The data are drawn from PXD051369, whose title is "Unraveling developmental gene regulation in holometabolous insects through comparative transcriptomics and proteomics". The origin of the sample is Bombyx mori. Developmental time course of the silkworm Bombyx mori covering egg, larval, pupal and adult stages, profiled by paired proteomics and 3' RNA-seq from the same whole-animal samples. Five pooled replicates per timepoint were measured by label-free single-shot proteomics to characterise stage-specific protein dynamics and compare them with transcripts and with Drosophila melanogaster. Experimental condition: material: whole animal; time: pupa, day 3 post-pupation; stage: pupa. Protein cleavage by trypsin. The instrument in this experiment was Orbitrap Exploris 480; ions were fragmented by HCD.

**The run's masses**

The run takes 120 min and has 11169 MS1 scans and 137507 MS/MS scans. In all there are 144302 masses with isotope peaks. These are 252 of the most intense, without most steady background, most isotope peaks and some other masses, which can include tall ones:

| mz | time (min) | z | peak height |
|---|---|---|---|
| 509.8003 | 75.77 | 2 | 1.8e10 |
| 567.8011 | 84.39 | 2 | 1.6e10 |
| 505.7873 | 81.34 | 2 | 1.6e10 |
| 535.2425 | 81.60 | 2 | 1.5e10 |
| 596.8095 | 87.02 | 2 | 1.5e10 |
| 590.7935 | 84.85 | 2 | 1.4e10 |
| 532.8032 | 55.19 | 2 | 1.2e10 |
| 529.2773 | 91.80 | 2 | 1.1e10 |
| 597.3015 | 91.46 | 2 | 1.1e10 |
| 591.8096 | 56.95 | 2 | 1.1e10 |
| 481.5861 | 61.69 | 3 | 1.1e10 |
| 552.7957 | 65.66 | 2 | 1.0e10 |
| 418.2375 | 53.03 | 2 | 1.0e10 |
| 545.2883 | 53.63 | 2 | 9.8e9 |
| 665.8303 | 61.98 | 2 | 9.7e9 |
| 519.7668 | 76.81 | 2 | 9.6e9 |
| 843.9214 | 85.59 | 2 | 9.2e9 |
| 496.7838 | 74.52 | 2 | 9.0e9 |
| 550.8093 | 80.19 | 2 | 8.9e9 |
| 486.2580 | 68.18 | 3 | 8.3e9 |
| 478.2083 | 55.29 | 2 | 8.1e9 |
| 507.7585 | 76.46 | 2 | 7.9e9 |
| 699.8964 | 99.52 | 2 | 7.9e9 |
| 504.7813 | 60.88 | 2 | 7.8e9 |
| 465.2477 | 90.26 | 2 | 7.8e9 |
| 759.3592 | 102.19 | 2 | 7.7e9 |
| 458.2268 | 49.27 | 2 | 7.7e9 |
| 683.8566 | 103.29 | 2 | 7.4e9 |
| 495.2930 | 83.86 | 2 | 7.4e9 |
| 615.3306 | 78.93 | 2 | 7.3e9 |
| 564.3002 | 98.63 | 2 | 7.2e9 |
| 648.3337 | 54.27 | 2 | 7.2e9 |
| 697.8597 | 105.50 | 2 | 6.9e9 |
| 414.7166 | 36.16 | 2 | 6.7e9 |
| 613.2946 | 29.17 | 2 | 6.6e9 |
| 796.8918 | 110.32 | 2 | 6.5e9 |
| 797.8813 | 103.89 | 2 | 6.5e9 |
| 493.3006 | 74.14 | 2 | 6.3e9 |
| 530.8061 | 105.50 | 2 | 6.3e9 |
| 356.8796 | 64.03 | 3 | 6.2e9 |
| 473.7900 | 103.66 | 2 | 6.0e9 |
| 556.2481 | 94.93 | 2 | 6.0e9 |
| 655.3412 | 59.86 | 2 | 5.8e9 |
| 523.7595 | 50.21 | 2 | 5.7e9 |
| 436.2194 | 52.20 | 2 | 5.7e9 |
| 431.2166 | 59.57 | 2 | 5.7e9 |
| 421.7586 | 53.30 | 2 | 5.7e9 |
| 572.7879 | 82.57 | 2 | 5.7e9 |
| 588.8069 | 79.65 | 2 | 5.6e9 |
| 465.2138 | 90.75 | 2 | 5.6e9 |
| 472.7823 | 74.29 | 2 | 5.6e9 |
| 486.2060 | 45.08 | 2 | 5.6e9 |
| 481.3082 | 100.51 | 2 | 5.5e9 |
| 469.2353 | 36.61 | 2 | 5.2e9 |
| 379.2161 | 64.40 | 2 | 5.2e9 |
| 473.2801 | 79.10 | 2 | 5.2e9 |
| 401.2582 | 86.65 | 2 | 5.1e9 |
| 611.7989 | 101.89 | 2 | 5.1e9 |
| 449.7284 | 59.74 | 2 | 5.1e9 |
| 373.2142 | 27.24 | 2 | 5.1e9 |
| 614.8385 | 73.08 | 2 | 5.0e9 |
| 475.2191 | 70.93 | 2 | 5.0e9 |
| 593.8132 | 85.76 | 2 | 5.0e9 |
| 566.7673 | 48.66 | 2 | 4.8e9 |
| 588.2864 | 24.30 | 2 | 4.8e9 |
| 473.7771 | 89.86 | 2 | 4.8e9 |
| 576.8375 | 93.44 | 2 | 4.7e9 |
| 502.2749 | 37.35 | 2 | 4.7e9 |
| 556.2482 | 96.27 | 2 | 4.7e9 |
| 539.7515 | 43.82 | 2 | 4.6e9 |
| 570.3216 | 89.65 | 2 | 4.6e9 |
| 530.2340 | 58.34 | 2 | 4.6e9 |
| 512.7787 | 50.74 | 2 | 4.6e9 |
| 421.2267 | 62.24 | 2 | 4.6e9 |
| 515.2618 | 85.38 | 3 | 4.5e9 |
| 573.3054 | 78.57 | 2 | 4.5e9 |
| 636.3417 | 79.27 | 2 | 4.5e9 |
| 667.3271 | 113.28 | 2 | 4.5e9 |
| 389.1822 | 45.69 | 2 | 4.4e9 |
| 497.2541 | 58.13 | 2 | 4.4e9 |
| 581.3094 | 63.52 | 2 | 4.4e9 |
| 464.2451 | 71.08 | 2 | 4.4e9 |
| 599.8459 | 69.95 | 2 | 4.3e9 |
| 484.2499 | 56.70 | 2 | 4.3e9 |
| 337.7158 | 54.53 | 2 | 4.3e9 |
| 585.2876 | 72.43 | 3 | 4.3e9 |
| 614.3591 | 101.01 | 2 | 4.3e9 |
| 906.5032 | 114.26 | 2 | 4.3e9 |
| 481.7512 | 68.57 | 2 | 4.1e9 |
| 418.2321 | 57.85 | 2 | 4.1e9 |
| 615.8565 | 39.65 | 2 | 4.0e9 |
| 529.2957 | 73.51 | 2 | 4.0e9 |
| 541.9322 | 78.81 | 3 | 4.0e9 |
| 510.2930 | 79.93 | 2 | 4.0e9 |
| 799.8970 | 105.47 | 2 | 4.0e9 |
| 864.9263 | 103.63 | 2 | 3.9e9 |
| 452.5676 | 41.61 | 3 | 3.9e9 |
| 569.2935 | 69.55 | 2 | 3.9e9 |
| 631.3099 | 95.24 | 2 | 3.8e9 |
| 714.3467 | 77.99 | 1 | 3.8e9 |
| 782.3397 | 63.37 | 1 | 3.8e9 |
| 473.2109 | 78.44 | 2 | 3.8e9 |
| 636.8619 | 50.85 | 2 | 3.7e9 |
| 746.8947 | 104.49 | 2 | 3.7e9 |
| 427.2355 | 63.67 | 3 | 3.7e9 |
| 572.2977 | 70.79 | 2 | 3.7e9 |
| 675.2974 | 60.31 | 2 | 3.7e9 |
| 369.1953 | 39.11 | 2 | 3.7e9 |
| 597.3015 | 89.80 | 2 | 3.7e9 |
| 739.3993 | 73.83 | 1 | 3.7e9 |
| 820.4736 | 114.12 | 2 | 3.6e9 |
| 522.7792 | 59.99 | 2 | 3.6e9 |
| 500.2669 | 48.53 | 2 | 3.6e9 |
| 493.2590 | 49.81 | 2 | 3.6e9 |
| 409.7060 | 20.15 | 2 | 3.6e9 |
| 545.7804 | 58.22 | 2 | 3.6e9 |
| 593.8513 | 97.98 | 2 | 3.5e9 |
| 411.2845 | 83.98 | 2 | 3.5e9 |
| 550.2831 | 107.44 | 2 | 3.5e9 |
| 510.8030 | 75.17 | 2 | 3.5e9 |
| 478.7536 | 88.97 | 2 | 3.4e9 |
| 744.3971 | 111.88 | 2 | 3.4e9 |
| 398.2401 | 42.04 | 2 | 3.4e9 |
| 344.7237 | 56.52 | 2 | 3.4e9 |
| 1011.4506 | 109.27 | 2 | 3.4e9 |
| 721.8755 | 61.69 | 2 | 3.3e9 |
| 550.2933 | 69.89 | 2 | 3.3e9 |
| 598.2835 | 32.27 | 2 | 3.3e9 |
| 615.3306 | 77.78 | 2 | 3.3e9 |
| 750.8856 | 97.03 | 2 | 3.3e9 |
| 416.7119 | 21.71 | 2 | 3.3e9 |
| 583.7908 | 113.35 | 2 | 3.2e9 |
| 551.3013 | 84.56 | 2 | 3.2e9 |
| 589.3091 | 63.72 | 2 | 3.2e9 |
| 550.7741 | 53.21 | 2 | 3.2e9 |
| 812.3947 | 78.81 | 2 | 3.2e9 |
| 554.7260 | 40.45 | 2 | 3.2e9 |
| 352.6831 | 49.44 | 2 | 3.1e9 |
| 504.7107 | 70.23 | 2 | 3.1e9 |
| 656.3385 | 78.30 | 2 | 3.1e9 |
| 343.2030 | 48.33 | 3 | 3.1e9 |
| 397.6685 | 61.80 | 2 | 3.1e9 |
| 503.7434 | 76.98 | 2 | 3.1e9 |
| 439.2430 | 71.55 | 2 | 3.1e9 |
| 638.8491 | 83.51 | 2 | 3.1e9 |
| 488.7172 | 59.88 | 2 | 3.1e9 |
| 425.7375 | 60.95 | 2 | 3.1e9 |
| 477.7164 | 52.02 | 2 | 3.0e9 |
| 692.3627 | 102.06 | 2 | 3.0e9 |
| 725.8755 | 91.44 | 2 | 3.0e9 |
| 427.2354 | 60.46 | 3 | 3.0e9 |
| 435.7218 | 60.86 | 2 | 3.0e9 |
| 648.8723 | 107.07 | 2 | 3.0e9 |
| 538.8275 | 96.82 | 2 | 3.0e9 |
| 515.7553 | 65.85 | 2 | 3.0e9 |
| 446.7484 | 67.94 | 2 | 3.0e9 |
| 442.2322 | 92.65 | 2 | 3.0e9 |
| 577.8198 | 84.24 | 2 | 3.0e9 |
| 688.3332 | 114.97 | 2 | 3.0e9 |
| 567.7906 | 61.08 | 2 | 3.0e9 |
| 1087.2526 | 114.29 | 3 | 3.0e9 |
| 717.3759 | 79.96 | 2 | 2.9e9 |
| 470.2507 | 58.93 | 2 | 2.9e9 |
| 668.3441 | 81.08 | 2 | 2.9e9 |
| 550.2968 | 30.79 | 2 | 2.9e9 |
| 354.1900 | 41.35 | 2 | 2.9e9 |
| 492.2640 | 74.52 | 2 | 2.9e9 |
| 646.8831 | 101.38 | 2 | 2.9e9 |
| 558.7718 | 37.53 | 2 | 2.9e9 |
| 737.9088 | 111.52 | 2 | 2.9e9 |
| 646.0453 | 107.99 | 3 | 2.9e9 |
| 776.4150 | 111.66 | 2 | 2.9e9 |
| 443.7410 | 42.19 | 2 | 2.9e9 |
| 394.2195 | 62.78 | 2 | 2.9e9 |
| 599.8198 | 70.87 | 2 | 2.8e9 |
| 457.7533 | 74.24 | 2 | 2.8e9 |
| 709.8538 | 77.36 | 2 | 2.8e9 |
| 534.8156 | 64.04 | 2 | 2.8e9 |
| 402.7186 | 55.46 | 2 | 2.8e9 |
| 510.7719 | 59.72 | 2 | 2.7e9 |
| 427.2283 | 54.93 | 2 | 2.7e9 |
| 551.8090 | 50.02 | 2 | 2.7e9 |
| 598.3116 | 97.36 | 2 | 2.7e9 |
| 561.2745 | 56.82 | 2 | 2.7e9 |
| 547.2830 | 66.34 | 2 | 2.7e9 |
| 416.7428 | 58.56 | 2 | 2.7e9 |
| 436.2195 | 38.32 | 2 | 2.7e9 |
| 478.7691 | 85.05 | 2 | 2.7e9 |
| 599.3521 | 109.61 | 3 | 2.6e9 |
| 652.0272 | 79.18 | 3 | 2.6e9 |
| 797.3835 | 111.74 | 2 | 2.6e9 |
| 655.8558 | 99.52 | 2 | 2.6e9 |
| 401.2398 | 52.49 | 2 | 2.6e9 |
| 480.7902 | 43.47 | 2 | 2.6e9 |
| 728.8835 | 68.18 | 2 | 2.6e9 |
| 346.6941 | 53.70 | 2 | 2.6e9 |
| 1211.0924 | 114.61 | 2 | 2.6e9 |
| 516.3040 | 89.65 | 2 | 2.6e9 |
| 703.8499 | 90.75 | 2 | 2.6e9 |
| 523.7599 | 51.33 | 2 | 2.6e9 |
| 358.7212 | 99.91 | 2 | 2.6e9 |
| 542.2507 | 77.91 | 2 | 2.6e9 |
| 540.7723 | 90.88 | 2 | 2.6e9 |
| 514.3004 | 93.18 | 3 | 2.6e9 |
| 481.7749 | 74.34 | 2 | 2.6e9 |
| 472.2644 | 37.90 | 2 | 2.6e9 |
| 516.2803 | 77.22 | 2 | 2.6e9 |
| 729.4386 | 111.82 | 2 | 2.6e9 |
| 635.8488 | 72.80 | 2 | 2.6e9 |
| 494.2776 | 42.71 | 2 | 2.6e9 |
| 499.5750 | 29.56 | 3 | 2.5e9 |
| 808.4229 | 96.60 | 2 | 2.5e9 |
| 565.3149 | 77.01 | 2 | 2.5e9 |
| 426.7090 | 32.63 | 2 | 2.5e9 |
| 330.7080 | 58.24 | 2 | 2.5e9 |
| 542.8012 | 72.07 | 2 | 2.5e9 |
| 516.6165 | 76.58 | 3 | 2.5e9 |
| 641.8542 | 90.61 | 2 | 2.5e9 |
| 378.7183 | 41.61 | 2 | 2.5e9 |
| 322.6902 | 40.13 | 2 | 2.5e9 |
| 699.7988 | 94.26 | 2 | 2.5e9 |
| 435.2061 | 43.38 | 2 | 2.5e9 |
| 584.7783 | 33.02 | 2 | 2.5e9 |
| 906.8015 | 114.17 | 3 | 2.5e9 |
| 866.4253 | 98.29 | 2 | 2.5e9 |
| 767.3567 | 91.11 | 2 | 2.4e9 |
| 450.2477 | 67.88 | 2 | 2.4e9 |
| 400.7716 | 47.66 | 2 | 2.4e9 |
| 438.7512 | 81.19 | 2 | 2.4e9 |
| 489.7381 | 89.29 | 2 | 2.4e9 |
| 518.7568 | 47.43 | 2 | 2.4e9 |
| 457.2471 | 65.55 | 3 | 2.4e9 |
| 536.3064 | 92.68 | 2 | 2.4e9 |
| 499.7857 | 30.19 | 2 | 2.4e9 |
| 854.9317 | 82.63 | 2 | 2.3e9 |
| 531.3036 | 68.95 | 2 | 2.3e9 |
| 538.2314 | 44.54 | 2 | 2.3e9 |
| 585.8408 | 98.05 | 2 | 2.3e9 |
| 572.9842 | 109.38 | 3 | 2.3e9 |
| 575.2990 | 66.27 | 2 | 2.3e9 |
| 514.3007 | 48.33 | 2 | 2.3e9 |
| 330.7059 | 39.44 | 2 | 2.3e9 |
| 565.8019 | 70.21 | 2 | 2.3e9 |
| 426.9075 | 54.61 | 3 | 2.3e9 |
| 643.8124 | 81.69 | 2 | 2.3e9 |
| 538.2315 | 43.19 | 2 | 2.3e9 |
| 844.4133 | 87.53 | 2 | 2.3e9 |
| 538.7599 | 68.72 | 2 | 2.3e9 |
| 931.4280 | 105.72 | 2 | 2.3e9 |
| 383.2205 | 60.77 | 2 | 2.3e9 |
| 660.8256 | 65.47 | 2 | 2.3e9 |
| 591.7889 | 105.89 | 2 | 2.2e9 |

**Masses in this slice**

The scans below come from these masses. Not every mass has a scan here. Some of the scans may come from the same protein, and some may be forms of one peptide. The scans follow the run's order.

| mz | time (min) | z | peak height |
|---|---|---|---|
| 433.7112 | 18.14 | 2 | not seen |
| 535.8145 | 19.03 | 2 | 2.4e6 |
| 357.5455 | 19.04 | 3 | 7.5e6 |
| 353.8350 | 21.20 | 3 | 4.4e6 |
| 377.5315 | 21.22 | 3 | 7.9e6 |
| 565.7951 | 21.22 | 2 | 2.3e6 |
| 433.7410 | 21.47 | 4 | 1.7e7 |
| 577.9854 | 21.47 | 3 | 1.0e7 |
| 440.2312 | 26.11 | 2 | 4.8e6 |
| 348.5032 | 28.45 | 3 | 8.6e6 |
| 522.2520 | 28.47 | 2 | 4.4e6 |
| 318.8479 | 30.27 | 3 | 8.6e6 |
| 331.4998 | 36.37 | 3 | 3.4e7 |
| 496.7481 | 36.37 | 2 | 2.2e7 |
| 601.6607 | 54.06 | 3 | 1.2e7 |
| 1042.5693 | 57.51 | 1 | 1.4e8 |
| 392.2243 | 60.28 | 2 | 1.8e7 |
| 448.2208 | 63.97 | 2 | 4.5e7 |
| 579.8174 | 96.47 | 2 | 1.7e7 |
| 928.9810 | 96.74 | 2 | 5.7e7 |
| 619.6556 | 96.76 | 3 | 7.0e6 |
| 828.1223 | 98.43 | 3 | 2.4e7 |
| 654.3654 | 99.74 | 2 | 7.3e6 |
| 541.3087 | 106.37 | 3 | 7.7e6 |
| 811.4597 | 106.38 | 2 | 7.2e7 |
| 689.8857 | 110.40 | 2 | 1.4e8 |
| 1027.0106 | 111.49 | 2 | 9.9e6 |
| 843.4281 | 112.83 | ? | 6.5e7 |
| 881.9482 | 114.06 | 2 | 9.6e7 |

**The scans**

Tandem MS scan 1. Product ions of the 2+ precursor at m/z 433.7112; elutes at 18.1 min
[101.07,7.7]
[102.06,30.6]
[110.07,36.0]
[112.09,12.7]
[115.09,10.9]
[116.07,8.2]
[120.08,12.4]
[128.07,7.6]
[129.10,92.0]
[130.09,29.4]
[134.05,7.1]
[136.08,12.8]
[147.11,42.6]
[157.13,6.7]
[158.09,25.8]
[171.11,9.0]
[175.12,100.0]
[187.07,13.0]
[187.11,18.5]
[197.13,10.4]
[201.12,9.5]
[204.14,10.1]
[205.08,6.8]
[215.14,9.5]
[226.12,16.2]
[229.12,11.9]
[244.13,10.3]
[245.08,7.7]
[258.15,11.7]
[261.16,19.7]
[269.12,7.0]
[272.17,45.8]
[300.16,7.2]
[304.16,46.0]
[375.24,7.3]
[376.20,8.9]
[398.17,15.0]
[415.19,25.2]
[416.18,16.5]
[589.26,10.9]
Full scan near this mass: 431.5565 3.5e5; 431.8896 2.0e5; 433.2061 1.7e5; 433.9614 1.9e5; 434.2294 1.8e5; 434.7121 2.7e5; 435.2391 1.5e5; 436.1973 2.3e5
Interpretation: no reliable match

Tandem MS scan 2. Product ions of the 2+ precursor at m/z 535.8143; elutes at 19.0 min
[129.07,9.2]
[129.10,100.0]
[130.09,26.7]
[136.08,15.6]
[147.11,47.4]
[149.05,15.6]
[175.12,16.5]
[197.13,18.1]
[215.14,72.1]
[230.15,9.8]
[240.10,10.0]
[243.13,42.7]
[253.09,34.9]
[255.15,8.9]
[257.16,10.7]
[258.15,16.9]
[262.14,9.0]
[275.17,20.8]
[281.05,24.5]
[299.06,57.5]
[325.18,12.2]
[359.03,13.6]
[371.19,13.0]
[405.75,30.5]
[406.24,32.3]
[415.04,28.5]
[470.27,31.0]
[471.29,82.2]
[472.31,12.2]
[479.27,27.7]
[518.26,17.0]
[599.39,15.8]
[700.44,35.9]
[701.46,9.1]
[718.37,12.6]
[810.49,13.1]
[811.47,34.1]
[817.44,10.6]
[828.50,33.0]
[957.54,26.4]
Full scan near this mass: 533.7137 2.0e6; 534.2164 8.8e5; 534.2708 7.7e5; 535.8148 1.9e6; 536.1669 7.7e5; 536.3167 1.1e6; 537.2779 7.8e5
Interpretation: IEQTKPVQK
Confidence: 0.99
Explained peaks: 147.11 = y1, 275.17 = y2, 471.29 = y4, 599.39 = y5, 700.44 = y6, 828.50 = y7, 957.54 = y8, 479.27 = y8++, 243.13 = b2, 371.19 = b3, 129.10 = y1-H2O, 130.09 = y1-NH3, 257.16 = y2-H2O, 258.15 = y2-NH3, 810.49 = y7-H2O, 811.47 = y7-NH3, 405.75 = y7-H2O++, 406.24 = y7-NH3++, 470.27 = y8-H2O++, 215.14 = a2, 197.13 = internal PV, 230.15 = internal TK

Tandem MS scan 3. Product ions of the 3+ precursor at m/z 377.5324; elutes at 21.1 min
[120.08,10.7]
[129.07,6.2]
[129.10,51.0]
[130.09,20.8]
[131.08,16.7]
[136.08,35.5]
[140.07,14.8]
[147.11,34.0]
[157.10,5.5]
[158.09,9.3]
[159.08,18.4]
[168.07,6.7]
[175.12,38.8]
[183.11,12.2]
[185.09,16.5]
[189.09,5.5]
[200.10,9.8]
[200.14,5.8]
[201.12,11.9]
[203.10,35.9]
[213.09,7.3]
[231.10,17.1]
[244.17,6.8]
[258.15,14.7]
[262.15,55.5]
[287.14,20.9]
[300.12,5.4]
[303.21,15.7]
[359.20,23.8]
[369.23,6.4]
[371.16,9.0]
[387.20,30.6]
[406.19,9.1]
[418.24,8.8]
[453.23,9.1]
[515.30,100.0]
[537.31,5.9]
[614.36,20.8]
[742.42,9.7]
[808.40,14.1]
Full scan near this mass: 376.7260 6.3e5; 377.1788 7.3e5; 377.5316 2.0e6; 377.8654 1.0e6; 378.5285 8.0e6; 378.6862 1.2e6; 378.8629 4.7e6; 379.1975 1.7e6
Interpretation: TESAQVPDRK
Confidence: 0.99
Explained peaks: 147.11 = y1, 303.21 = y2, 418.24 = y3, 515.30 = y4, 258.15 = y4++, 614.36 = y5, 742.42 = y6, 231.10 = b2, 129.10 = y1-H2O, 130.09 = y1-NH3, 213.09 = b2-H2O, 300.12 = b3-H2O, 371.16 = b4-H2O, 203.10 = a2, 287.14 = internal SAQ

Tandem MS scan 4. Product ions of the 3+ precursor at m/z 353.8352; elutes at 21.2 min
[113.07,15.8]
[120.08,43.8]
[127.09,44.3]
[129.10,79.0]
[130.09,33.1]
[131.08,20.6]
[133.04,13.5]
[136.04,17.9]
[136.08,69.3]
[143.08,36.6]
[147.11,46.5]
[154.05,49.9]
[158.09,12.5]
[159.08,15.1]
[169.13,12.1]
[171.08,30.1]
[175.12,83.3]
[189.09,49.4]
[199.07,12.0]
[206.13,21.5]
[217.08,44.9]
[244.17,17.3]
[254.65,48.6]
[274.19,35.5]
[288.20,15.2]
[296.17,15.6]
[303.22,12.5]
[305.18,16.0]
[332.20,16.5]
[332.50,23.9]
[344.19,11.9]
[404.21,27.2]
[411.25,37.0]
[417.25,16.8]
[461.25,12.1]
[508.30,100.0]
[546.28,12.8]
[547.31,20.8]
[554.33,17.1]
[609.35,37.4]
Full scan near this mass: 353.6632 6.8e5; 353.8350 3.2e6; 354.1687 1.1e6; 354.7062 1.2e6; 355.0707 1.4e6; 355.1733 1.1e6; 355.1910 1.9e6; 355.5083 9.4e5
Interpretation: SM(ox)SETPHVR
Confidence: 0.99
Explained peaks: 175.12 = y1, 274.19 = y2, 411.25 = y3, 206.13 = y3++, 508.30 = y4, 254.65 = y4++, 609.35 = y5, 305.18 = y5++, 158.09 = y1-NH3, 296.17 = y5-H2O++, 404.21 = y7-H2O++, 171.08 = b2-CH4SO, 332.50 = p-CH4SO+++

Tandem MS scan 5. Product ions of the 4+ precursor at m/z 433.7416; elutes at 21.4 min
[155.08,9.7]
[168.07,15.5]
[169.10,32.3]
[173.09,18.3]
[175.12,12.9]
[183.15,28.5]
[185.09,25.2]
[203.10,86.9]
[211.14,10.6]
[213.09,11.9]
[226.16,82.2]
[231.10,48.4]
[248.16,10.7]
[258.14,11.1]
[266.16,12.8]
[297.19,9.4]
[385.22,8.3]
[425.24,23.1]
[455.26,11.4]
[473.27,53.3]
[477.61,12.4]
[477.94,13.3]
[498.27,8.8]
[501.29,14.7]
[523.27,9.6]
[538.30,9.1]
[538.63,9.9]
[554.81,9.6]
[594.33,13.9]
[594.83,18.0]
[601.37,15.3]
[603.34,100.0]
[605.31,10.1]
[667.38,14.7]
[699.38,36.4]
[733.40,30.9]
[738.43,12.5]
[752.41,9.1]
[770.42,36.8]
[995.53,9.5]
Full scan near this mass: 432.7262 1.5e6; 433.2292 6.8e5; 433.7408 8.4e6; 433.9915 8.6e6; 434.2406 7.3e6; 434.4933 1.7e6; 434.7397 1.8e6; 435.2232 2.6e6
Interpretation: TEAPKPIEQHKPTQK
Confidence: 0.99
Explained peaks: 473.27 = y4, 601.37 = y5, 738.43 = y6, 995.53 = y8, 498.27 = y8++, 554.81 = y9++, 603.34 = y10++, 667.38 = y11++, 477.61 = y12+++, 501.29 = y13+++, 231.10 = b2, 258.14 = y2-NH3, 455.26 = y4-H2O, 425.24 = y7-NH3++, 594.33 = y10-H2O++, 594.83 = y10-NH3++, 213.09 = b2-H2O, 203.10 = a2, 169.10 = internal AP, 183.15 = internal PI-CO, 211.14 = internal PI, 226.16 = internal PK, 266.16 = internal HK, 297.19 = internal APK, 523.27 = internal EQHK, 605.31 = internal PIEQH, 733.40 = internal PIEQHK, 477.94 = y12+++ M+1

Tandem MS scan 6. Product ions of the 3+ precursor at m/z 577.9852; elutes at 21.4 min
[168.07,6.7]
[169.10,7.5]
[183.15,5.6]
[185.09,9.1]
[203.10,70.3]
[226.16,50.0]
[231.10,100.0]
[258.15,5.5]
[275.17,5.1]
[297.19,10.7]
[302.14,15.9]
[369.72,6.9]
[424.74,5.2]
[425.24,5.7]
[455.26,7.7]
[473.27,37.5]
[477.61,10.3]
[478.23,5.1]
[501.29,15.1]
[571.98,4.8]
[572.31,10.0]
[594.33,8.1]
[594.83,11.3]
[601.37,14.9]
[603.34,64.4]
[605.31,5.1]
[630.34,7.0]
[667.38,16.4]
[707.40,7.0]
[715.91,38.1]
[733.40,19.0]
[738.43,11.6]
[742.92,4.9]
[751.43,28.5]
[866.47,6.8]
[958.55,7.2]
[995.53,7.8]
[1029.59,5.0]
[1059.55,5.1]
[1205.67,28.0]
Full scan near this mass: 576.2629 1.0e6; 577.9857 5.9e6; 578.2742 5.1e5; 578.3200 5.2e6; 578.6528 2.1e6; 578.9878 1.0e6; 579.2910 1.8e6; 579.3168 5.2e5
Same neutral mass as scan 5, at another charge and at about the same time. Recurring here: scan 5's y4, y5, y6, y8, y10++, y11++, y12+++ and y13+++.
Interpretation: TEAPKPIEQHKPTQK
Confidence: 0.99
Explained peaks: 275.17 = y2, 473.27 = y4, 601.37 = y5, 738.43 = y6, 369.72 = y6++, 995.53 = y8, 1205.67 = y10, 603.34 = y10++, 667.38 = y11++, 715.91 = y12++, 477.61 = y12+++, 751.43 = y13++, 501.29 = y13+++, 231.10 = b2, 302.14 = b3, 866.47 = b8, 630.34 = b11++, 258.15 = y2-NH3, 455.26 = y4-H2O, 424.74 = y7-H2O++, 425.24 = y7-NH3++, 594.33 = y10-H2O++, 594.83 = y10-NH3++, 707.40 = y12-NH3++, 742.92 = y13-NH3++, 203.10 = a2, 571.98 = p-H2O+++, 572.31 = p-NH3+++, 169.10 = internal AP, 226.16 = internal PK, 297.19 = internal APK, 605.31 = internal PIEQH, 733.40 = internal PIEQHK

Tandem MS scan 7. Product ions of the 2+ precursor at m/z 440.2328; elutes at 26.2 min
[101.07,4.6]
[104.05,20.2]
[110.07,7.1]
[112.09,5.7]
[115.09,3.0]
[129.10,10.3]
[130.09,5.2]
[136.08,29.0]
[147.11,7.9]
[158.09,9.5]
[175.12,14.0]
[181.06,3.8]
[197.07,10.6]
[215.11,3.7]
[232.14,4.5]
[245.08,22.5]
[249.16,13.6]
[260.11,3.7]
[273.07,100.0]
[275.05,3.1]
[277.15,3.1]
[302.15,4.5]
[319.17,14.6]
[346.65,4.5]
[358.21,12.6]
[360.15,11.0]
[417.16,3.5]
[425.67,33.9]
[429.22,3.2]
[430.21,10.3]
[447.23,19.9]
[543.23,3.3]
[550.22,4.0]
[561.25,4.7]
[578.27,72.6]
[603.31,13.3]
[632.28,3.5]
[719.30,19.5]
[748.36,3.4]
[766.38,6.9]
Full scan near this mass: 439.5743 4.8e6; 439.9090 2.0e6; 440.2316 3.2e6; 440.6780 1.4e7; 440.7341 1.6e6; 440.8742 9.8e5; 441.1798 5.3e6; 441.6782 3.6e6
Interpretation: IYTGSPNK
Confidence: 0.99
Explained peaks: 147.11 = y1, 358.21 = y3, 603.31 = y6, 766.38 = y7, 277.15 = b2, 129.10 = y1-H2O, 130.09 = y1-NH3, 748.36 = y7-H2O, 249.16 = a2, 136.08 = immonium Y

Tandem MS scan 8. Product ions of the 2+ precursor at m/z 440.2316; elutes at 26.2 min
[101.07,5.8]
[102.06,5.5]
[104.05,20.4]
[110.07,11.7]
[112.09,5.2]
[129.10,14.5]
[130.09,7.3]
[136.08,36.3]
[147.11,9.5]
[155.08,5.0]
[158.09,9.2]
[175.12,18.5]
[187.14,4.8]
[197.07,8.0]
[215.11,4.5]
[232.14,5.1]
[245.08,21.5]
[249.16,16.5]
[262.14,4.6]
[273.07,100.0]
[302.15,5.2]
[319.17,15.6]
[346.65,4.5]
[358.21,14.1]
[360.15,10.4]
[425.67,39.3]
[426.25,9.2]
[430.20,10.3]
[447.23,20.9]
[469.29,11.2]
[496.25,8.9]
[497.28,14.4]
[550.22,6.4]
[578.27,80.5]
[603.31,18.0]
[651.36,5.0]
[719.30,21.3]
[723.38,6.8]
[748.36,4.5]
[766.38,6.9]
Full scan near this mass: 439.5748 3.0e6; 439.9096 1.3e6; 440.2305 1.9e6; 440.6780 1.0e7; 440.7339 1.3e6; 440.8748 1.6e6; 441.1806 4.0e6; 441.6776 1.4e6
The same precursor as scan 7 and at about the same time. Recurring here: scan 7's y1, y3, y6 and y7.
Interpretation: IYTGSPNK
Confidence: 0.99
Explained peaks: 147.11 = y1, 358.21 = y3, 603.31 = y6, 766.38 = y7, 129.10 = y1-H2O, 130.09 = y1-NH3, 748.36 = y7-H2O, 249.16 = a2, 136.08 = immonium Y

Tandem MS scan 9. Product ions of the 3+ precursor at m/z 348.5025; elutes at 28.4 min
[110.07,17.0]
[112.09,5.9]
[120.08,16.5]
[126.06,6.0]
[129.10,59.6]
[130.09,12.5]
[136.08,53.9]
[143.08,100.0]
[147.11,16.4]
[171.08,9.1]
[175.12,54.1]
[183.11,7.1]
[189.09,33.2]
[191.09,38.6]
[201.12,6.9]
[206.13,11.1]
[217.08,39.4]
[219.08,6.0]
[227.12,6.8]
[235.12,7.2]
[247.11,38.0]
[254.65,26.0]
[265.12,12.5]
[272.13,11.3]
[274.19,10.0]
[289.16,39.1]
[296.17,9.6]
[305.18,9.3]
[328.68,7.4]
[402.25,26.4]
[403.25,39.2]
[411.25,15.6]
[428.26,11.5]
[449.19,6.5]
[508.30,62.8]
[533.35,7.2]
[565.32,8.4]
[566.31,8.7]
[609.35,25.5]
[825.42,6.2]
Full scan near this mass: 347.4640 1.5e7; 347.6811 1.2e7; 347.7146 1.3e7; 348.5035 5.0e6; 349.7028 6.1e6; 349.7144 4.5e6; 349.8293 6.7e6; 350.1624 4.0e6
Relative to scan 4, the neutral mass is about 16.00 Da lighter. The peaks in common include scan 4's y1, y2, y3, y3++, y4, y4++, y5 and y5++.
Interpretation: SMSETPHVR
Confidence: 0.99
Explained peaks: 175.12 = y1, 274.19 = y2, 411.25 = y3, 206.13 = y3++, 508.30 = y4, 254.65 = y4++, 609.35 = y5, 305.18 = y5++, 825.42 = y7, 219.08 = b2, 296.17 = y5-H2O++, 191.09 = a2, 110.07 = immonium H, 112.09 = immonium R-NH3

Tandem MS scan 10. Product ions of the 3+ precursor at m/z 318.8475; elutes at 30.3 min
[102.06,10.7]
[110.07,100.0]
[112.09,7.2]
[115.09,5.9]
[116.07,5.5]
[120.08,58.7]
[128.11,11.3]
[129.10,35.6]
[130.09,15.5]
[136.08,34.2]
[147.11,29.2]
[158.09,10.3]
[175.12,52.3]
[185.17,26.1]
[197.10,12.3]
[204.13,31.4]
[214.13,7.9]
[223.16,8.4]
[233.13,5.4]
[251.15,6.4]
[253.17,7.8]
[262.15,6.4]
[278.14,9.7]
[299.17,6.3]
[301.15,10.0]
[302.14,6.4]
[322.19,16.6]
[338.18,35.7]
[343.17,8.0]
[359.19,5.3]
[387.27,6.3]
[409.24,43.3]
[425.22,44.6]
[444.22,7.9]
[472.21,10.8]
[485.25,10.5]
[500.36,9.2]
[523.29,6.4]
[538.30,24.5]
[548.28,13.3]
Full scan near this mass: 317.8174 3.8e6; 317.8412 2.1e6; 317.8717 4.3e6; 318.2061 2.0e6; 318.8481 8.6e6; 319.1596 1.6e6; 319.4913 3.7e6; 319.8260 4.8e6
Interpretation: HLRPEFR
Confidence: 0.99
Explained peaks: 175.12 = y1, 322.19 = y2, 548.28 = y4, 409.24 = y6++, 251.15 = b2, 158.09 = y1-NH3, 223.16 = a2, 102.06 = immonium E, 110.07 = immonium H, 112.09 = immonium R-NH3, 120.08 = immonium F

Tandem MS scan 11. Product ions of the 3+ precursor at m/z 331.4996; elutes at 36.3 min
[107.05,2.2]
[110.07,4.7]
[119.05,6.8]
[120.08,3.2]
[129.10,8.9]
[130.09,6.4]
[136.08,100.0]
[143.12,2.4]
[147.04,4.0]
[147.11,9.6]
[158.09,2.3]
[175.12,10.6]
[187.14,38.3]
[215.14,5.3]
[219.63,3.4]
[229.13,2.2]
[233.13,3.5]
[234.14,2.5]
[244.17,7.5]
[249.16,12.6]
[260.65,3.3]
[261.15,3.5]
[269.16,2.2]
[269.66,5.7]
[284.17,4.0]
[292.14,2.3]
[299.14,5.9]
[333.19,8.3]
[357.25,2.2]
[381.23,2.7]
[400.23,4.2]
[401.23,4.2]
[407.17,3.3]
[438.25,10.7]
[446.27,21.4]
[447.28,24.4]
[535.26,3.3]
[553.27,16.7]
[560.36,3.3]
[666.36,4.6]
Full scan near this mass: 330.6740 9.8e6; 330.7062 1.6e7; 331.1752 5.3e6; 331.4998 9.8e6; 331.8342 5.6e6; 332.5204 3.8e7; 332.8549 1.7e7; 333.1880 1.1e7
Interpretation: YYIDGPHK
Confidence: 0.99
Explained peaks: 147.11 = y1, 284.17 = y2, 381.23 = y3, 438.25 = y4, 219.63 = y4++, 553.27 = y5, 666.36 = y6, 129.10 = y1-H2O, 130.09 = y1-NH3, 535.26 = y5-H2O, 299.14 = a2, 292.14 = internal GPH, 407.17 = internal DGPH, 110.07 = immonium H, 136.08 = immonium Y

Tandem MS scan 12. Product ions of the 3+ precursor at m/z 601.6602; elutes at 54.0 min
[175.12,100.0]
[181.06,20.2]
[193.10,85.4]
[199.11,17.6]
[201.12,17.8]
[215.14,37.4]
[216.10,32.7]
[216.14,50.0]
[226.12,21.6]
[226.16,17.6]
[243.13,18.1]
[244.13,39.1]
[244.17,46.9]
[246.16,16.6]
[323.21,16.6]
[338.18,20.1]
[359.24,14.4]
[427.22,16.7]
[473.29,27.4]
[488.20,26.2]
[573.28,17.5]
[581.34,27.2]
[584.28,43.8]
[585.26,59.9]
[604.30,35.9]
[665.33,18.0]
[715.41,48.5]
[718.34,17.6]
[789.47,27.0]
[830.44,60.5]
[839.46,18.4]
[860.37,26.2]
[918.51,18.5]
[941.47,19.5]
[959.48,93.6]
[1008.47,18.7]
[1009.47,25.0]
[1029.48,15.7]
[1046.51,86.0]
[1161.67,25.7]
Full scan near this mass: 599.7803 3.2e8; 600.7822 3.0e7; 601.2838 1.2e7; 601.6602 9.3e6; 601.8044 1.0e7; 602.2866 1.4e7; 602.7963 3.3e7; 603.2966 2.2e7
Interpretation: SQPTVEPPKPAANIEPK
Confidence: 0.80
Explained peaks: 244.17 = y2, 839.46 = y8, 1161.67 = y11, 581.34 = y11++, 216.10 = b2, 226.16 = y2-H2O

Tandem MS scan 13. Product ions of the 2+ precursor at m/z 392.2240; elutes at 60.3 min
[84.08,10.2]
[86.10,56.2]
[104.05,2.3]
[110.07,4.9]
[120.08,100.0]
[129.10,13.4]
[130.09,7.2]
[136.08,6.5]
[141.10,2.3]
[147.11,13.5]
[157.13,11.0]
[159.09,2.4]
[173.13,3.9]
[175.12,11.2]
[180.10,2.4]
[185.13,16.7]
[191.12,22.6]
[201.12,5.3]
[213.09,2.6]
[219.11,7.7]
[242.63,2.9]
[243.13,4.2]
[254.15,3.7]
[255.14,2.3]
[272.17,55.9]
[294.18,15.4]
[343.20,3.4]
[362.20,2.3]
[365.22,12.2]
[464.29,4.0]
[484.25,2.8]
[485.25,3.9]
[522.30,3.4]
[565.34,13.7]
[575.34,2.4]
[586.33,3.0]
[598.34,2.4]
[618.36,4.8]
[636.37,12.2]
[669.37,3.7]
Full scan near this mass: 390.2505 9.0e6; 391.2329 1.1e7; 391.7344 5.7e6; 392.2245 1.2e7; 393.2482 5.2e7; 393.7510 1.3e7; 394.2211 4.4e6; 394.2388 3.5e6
Interpretation: FATVAFK
Confidence: 0.99
Explained peaks: 147.11 = y1, 294.18 = y2, 365.22 = y3, 464.29 = y4, 565.34 = y5, 636.37 = y6, 219.11 = b2, 129.10 = y1-H2O, 130.09 = y1-NH3, 618.36 = y6-H2O, 191.12 = a2, 173.13 = internal TV-CO, 201.12 = internal TV, 343.20 = internal ATVA, 84.08 = immonium K-NH3, 120.08 = immonium F

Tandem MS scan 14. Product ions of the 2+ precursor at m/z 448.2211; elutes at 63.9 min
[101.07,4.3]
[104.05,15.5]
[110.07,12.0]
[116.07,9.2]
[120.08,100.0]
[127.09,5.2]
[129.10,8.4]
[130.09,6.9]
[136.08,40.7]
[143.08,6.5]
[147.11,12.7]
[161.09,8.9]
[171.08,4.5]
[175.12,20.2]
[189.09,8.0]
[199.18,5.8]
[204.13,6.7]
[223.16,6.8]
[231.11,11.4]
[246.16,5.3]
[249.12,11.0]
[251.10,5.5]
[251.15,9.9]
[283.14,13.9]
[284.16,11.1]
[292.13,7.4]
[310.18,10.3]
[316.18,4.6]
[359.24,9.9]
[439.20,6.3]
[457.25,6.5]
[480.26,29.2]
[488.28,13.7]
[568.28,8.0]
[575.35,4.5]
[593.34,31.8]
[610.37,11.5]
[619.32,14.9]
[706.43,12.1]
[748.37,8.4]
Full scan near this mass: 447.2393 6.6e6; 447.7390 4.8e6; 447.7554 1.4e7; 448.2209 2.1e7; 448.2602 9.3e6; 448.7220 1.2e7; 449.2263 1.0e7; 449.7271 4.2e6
Interpretation: EFMELAR
Confidence: 0.99
Explained peaks: 175.12 = y1, 246.16 = y2, 359.24 = y3, 488.28 = y4, 619.32 = y5, 249.12 = a2, 104.05 = immonium M, 120.08 = immonium F

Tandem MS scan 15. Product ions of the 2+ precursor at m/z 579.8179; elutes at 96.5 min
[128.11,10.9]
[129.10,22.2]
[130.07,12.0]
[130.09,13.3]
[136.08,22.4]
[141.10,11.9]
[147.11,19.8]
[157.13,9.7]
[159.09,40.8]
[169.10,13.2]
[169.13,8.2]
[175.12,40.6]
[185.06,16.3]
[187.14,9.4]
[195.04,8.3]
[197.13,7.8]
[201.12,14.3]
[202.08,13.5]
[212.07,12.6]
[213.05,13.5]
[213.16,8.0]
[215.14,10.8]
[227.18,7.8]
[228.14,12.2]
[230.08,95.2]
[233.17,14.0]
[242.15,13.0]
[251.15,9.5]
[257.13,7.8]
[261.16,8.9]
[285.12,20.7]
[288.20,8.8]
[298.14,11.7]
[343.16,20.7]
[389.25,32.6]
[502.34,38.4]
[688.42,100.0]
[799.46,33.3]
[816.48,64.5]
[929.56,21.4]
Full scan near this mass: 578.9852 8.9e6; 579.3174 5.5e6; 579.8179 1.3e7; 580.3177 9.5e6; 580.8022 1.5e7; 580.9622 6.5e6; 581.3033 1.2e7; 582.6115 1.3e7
Interpretation: DNLQWITLR
Confidence: 0.99
Explained peaks: 175.12 = y1, 288.20 = y2, 389.25 = y3, 502.34 = y4, 688.42 = y5, 816.48 = y6, 929.56 = y7, 230.08 = b2, 343.16 = b3, 212.07 = b2-H2O, 213.05 = b2-NH3, 202.08 = a2, 187.14 = internal IT-CO, 197.13 = internal IT-H2O, 215.14 = internal IT, 228.14 = internal NL, 242.15 = internal LQ, 159.09 = immonium W

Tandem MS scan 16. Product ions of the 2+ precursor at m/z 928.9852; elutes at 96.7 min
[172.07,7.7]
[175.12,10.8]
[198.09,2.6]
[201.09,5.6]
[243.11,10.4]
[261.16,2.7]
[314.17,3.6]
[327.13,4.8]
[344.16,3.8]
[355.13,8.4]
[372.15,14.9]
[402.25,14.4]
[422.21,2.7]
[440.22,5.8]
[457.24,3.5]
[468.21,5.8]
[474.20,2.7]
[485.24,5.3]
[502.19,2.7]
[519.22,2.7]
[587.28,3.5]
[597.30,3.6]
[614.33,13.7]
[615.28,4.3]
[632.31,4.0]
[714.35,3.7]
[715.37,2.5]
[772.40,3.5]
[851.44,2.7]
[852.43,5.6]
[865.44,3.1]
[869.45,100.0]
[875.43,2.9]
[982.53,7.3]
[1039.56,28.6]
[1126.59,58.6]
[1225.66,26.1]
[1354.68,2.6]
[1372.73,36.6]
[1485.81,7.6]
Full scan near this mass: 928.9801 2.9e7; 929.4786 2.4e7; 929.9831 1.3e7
Interpretation: GNAEIFVSGLPGTPDNLR
Confidence: 0.90
Explained peaks: 175.12 = y1, 402.25 = y3, 614.33 = y5, 715.37 = y6, 772.40 = y7, 869.45 = y8, 982.53 = y9, 1039.56 = y10, 1126.59 = y11, 1225.66 = y12, 1372.73 = y13, 1485.81 = y14, 172.07 = b2, 243.11 = b3, 372.15 = b4, 485.24 = b5, 632.31 = b6, 875.43 = b9, 597.30 = y5-NH3, 851.44 = y8-H2O, 852.43 = y8-NH3, 355.13 = b4-NH3, 468.21 = b5-NH3, 615.28 = b6-NH3, 714.35 = b7-NH3, 344.16 = a4, 457.24 = a5, 201.09 = internal AE, 261.16 = internal IF, 314.17 = internal AEI, 327.13 = internal PDN, 440.22 = internal PDNL

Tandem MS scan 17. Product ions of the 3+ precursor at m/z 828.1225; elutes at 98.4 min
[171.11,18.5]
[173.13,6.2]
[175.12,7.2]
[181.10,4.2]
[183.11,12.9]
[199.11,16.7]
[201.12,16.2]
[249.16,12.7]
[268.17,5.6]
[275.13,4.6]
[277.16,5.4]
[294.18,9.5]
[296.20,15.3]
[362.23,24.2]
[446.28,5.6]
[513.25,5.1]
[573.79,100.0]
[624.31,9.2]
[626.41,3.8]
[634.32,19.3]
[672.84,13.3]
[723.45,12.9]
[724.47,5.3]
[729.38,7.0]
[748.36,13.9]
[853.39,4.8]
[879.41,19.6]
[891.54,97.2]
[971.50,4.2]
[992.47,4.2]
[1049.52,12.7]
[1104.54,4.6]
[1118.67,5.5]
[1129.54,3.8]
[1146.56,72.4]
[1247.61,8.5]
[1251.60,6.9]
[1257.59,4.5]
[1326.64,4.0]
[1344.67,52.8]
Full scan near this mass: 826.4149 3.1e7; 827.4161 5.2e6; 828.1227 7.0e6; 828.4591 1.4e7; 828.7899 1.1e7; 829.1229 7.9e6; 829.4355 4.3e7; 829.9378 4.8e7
Interpretation: IYTGSPNKQDFIGAVPAPPQLLR
Confidence: 0.90
Explained peaks: 175.12 = y1, 723.45 = y6, 362.23 = y6++, 891.54 = y8, 446.28 = y8++, 1118.67 = y11, 277.16 = b2, 1104.54 = b10, 1251.60 = b11, 971.50 = b9-H2O, 249.16 = a2, 268.17 = internal AVP

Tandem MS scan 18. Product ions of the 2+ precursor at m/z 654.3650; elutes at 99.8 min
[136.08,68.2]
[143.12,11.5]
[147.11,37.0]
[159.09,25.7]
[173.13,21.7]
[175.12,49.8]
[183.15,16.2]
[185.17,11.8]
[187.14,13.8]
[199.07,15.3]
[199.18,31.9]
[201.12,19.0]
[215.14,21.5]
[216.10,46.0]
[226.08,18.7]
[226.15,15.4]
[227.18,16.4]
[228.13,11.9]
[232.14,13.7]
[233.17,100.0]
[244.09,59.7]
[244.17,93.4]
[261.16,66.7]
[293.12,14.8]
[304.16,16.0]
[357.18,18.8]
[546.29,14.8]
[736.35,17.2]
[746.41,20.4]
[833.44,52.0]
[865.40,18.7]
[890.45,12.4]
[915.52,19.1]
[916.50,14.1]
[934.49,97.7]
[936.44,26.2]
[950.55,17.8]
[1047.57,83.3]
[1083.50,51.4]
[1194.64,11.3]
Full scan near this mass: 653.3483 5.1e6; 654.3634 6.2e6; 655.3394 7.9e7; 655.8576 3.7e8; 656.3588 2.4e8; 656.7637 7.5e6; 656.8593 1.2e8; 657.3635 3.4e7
Interpretation: LFLTSSLLEER
Confidence: 0.99
Explained peaks: 175.12 = y1, 304.16 = y2, 546.29 = y4, 746.41 = y6, 833.44 = y7, 934.49 = y8, 1047.57 = y9, 1194.64 = y10, 261.16 = b2, 233.17 = a2
Looks chimeric with: IIFAEGNFWGR/2 at m/z 655.34, with 227.18 = b2, 232.14 = y2, 736.35 = y6, 865.40 = y7, 936.44 = y8, 1083.50 = y9

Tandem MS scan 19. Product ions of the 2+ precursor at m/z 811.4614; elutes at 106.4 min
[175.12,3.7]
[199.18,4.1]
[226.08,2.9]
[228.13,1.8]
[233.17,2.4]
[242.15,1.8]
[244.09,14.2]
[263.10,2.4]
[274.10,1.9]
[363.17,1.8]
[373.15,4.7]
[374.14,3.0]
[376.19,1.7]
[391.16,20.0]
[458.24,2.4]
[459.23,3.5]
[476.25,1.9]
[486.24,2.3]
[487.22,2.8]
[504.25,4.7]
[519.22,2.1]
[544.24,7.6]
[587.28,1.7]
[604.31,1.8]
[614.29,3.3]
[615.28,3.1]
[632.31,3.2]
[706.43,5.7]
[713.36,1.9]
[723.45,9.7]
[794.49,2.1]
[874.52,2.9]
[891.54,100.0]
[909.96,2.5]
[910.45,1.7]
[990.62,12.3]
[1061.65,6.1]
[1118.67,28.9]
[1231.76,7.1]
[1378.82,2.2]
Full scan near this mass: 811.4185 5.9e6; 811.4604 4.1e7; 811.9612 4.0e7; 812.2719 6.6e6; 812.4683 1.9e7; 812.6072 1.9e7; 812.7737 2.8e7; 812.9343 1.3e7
Relative to scan 17, this peptide measures about 860.44 Da lighter. Recurring here: that scan's y1, y6, y8 and y11. Moved by the same mass: scan 17's b10 to 244.09 (b2 here), b11 to 391.16 (b3 here).
Interpretation: QDFIGAVPAPPQLLR
Confidence: 0.99
Explained peaks: 175.12 = y1, 723.45 = y6, 794.49 = y7, 891.54 = y8, 990.62 = y9, 1061.65 = y10, 1118.67 = y11, 1231.76 = y12, 1378.82 = y13, 244.09 = b2, 391.16 = b3, 504.25 = b4, 632.31 = b6, 706.43 = y6-NH3, 874.52 = y8-NH3, 226.08 = b2-H2O, 373.15 = b3-H2O, 374.14 = b3-NH3, 486.24 = b4-H2O, 487.22 = b4-NH3, 544.24 = b5-NH3, 614.29 = b6-H2O, 615.28 = b6-NH3, 713.36 = b7-H2O, 363.17 = a3, 476.25 = a4, 604.31 = a6, 228.13 = internal GAV, 242.15 = internal QL, 263.10 = internal DF, 376.19 = internal DFI

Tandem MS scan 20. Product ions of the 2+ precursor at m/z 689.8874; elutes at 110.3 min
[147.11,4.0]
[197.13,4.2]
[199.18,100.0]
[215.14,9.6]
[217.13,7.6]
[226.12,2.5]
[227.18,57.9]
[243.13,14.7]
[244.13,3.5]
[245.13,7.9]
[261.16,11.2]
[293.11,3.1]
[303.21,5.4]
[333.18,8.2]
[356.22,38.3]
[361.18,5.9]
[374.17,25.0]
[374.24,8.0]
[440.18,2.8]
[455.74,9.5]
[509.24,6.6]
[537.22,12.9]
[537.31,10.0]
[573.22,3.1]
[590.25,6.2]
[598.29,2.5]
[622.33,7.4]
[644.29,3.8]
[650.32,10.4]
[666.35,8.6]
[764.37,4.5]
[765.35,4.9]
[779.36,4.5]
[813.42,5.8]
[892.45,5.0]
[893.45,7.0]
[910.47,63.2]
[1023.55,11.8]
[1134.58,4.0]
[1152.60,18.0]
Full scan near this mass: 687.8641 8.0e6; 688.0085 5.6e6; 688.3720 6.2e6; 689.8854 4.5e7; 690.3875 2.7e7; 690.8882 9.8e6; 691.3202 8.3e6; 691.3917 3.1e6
Interpretation: LIELPFEYLNK
Confidence: 0.99
Explained peaks: 147.11 = y1, 261.16 = y2, 374.24 = y3, 537.31 = y4, 666.35 = y5, 813.42 = y6, 910.47 = y7, 455.74 = y7++, 1023.55 = y8, 1152.60 = y9, 227.18 = b2, 356.22 = b3, 244.13 = y2-NH3, 892.45 = y7-H2O, 893.45 = y7-NH3, 1134.58 = y9-H2O, 199.18 = a2, 215.14 = internal IE-CO, 217.13 = internal PF-CO, 243.13 = internal IE, 245.13 = internal PF, 293.11 = internal EY, 374.17 = internal PFE, 440.18 = internal FEY, 650.32 = internal PFEYL, 764.37 = internal PFEYLN

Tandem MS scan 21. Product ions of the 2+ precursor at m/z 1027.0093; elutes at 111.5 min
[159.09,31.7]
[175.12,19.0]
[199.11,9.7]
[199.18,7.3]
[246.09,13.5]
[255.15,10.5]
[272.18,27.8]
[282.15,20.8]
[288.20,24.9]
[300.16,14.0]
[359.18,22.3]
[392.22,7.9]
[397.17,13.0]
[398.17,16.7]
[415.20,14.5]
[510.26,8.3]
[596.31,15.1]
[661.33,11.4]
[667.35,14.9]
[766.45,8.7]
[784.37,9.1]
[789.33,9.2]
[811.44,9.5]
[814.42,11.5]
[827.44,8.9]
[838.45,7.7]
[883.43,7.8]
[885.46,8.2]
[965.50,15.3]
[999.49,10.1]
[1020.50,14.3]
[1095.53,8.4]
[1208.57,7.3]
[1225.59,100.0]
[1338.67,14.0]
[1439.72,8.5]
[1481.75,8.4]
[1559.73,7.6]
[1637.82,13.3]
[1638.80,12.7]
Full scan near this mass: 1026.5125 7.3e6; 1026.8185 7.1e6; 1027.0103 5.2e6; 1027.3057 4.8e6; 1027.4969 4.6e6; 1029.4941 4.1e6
Interpretation: WLDPTTLPENAFAGFSTGK as its M+1 isotope
Confidence: 0.99
Explained peaks: 392.22 = y4, 596.31 = y6, 667.35 = y7, 814.42 = y8, 885.46 = y9, 999.49 = y10, 1225.59 = y12, 1338.67 = y13, 1439.72 = y14, 1637.82 = y16, 415.20 = b3, 827.44 = b7, 1208.57 = y12-NH3, 661.33 = y13-NH3++, 272.18 = a2, 199.11 = internal PT, 159.09 = immonium W

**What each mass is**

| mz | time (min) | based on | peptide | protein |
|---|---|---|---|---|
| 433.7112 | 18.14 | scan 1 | unknown | - |
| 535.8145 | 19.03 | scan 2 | IEQTKPVQK | Strictosidine synthase conserved region domain-containing protein (A0A8R2APC6) |
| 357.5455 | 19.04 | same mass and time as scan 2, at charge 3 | IEQTKPVQK | Strictosidine synthase conserved region domain-containing protein (A0A8R2APC6) |
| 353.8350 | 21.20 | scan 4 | SM(ox)SETPHVR | Strictosidine synthase conserved region domain-containing protein (A0A8R2APC6) |
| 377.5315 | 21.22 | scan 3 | TESAQVPDRK | Strictosidine synthase conserved region domain-containing protein (A0A8R2APC6) |
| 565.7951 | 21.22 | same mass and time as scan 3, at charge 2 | TESAQVPDRK | Strictosidine synthase conserved region domain-containing protein (A0A8R2APC6) |
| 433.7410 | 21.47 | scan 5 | TEAPKPIEQHKPTQK | Strictosidine synthase conserved region domain-containing protein (A0A8R2APC6) |
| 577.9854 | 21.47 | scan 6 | TEAPKPIEQHKPTQK | Strictosidine synthase conserved region domain-containing protein (A0A8R2APC6) |
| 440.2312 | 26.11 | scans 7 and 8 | IYTGSPNK | Strictosidine synthase conserved region domain-containing protein (A0A8R2APC6) |
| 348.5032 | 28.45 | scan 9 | SMSETPHVR | Strictosidine synthase conserved region domain-containing protein (A0A8R2APC6) |
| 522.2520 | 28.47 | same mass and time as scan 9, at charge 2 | SMSETPHVR | Strictosidine synthase conserved region domain-containing protein (A0A8R2APC6) |
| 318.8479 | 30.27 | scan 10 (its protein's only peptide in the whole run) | HLRPEFR | Uncharacterized protein (A0A8R2M185) (rests on one peptide) |
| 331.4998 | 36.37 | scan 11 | YYIDGPHK | Strictosidine synthase conserved region domain-containing protein (A0A8R2APC6) |
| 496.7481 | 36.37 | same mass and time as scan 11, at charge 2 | YYIDGPHK | Strictosidine synthase conserved region domain-containing protein (A0A8R2APC6) |
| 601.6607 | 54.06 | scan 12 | SQPTVEPPKPAANIEPK (uncertain) | Strictosidine synthase conserved region domain-containing protein (A0A8R2APC6), if the peptide is right |
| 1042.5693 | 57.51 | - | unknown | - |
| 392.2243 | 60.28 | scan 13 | FATVAFK | PX domain-containing protein (A0A8R2LV61) |
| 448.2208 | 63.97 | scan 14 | EFMELAR | PX domain-containing protein (A0A8R2LV61) |
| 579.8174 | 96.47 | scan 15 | DNLQWITLR | PX domain-containing protein (A0A8R2LV61) |
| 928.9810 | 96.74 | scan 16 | GNAEIFVSGLPGTPDNLR | Strictosidine synthase conserved region domain-containing protein (A0A8R2APC6) |
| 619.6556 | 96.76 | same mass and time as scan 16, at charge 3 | GNAEIFVSGLPGTPDNLR | Strictosidine synthase conserved region domain-containing protein (A0A8R2APC6) |
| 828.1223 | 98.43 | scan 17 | IYTGSPNKQDFIGAVPAPPQLLR | Strictosidine synthase conserved region domain-containing protein (A0A8R2APC6) |
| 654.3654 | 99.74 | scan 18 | LFLTSSLLEER | PX domain-containing protein (A0A8R2LV61) |
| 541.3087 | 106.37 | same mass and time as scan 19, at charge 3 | QDFIGAVPAPPQLLR | Strictosidine synthase conserved region domain-containing protein (A0A8R2APC6) |
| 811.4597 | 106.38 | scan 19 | QDFIGAVPAPPQLLR | Strictosidine synthase conserved region domain-containing protein (A0A8R2APC6) |
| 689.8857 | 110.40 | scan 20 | LIELPFEYLNK | Strictosidine synthase conserved region domain-containing protein (A0A8R2APC6) |
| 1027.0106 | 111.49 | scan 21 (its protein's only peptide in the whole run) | WLDPTTLPENAFAGFSTGK as its M+1 isotope | Cytochrome P450 (A0A8R2R3W1) (rests on one peptide) |
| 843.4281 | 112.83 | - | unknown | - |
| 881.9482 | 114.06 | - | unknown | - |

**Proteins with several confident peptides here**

- Scans 2, 3, 4, 5, 6, 7, 8, 9, 11, 16, 17, 19 and 20: 10 peptides of Strictosidine synthase conserved region domain-containing protein (A0A8R2APC6). These scans cover residues 254-279, 305-313, 322-332, 395-417, 435-443, 454-468 and 640-649 of its 705 residues. Scan 12 may belong here too.
- Scans 13, 14, 15 and 18: 4 peptides of PX domain-containing protein (A0A8R2LV61). These scans cover residues 63-73, 256-262, 362-370 and 456-462 of its 481 residues.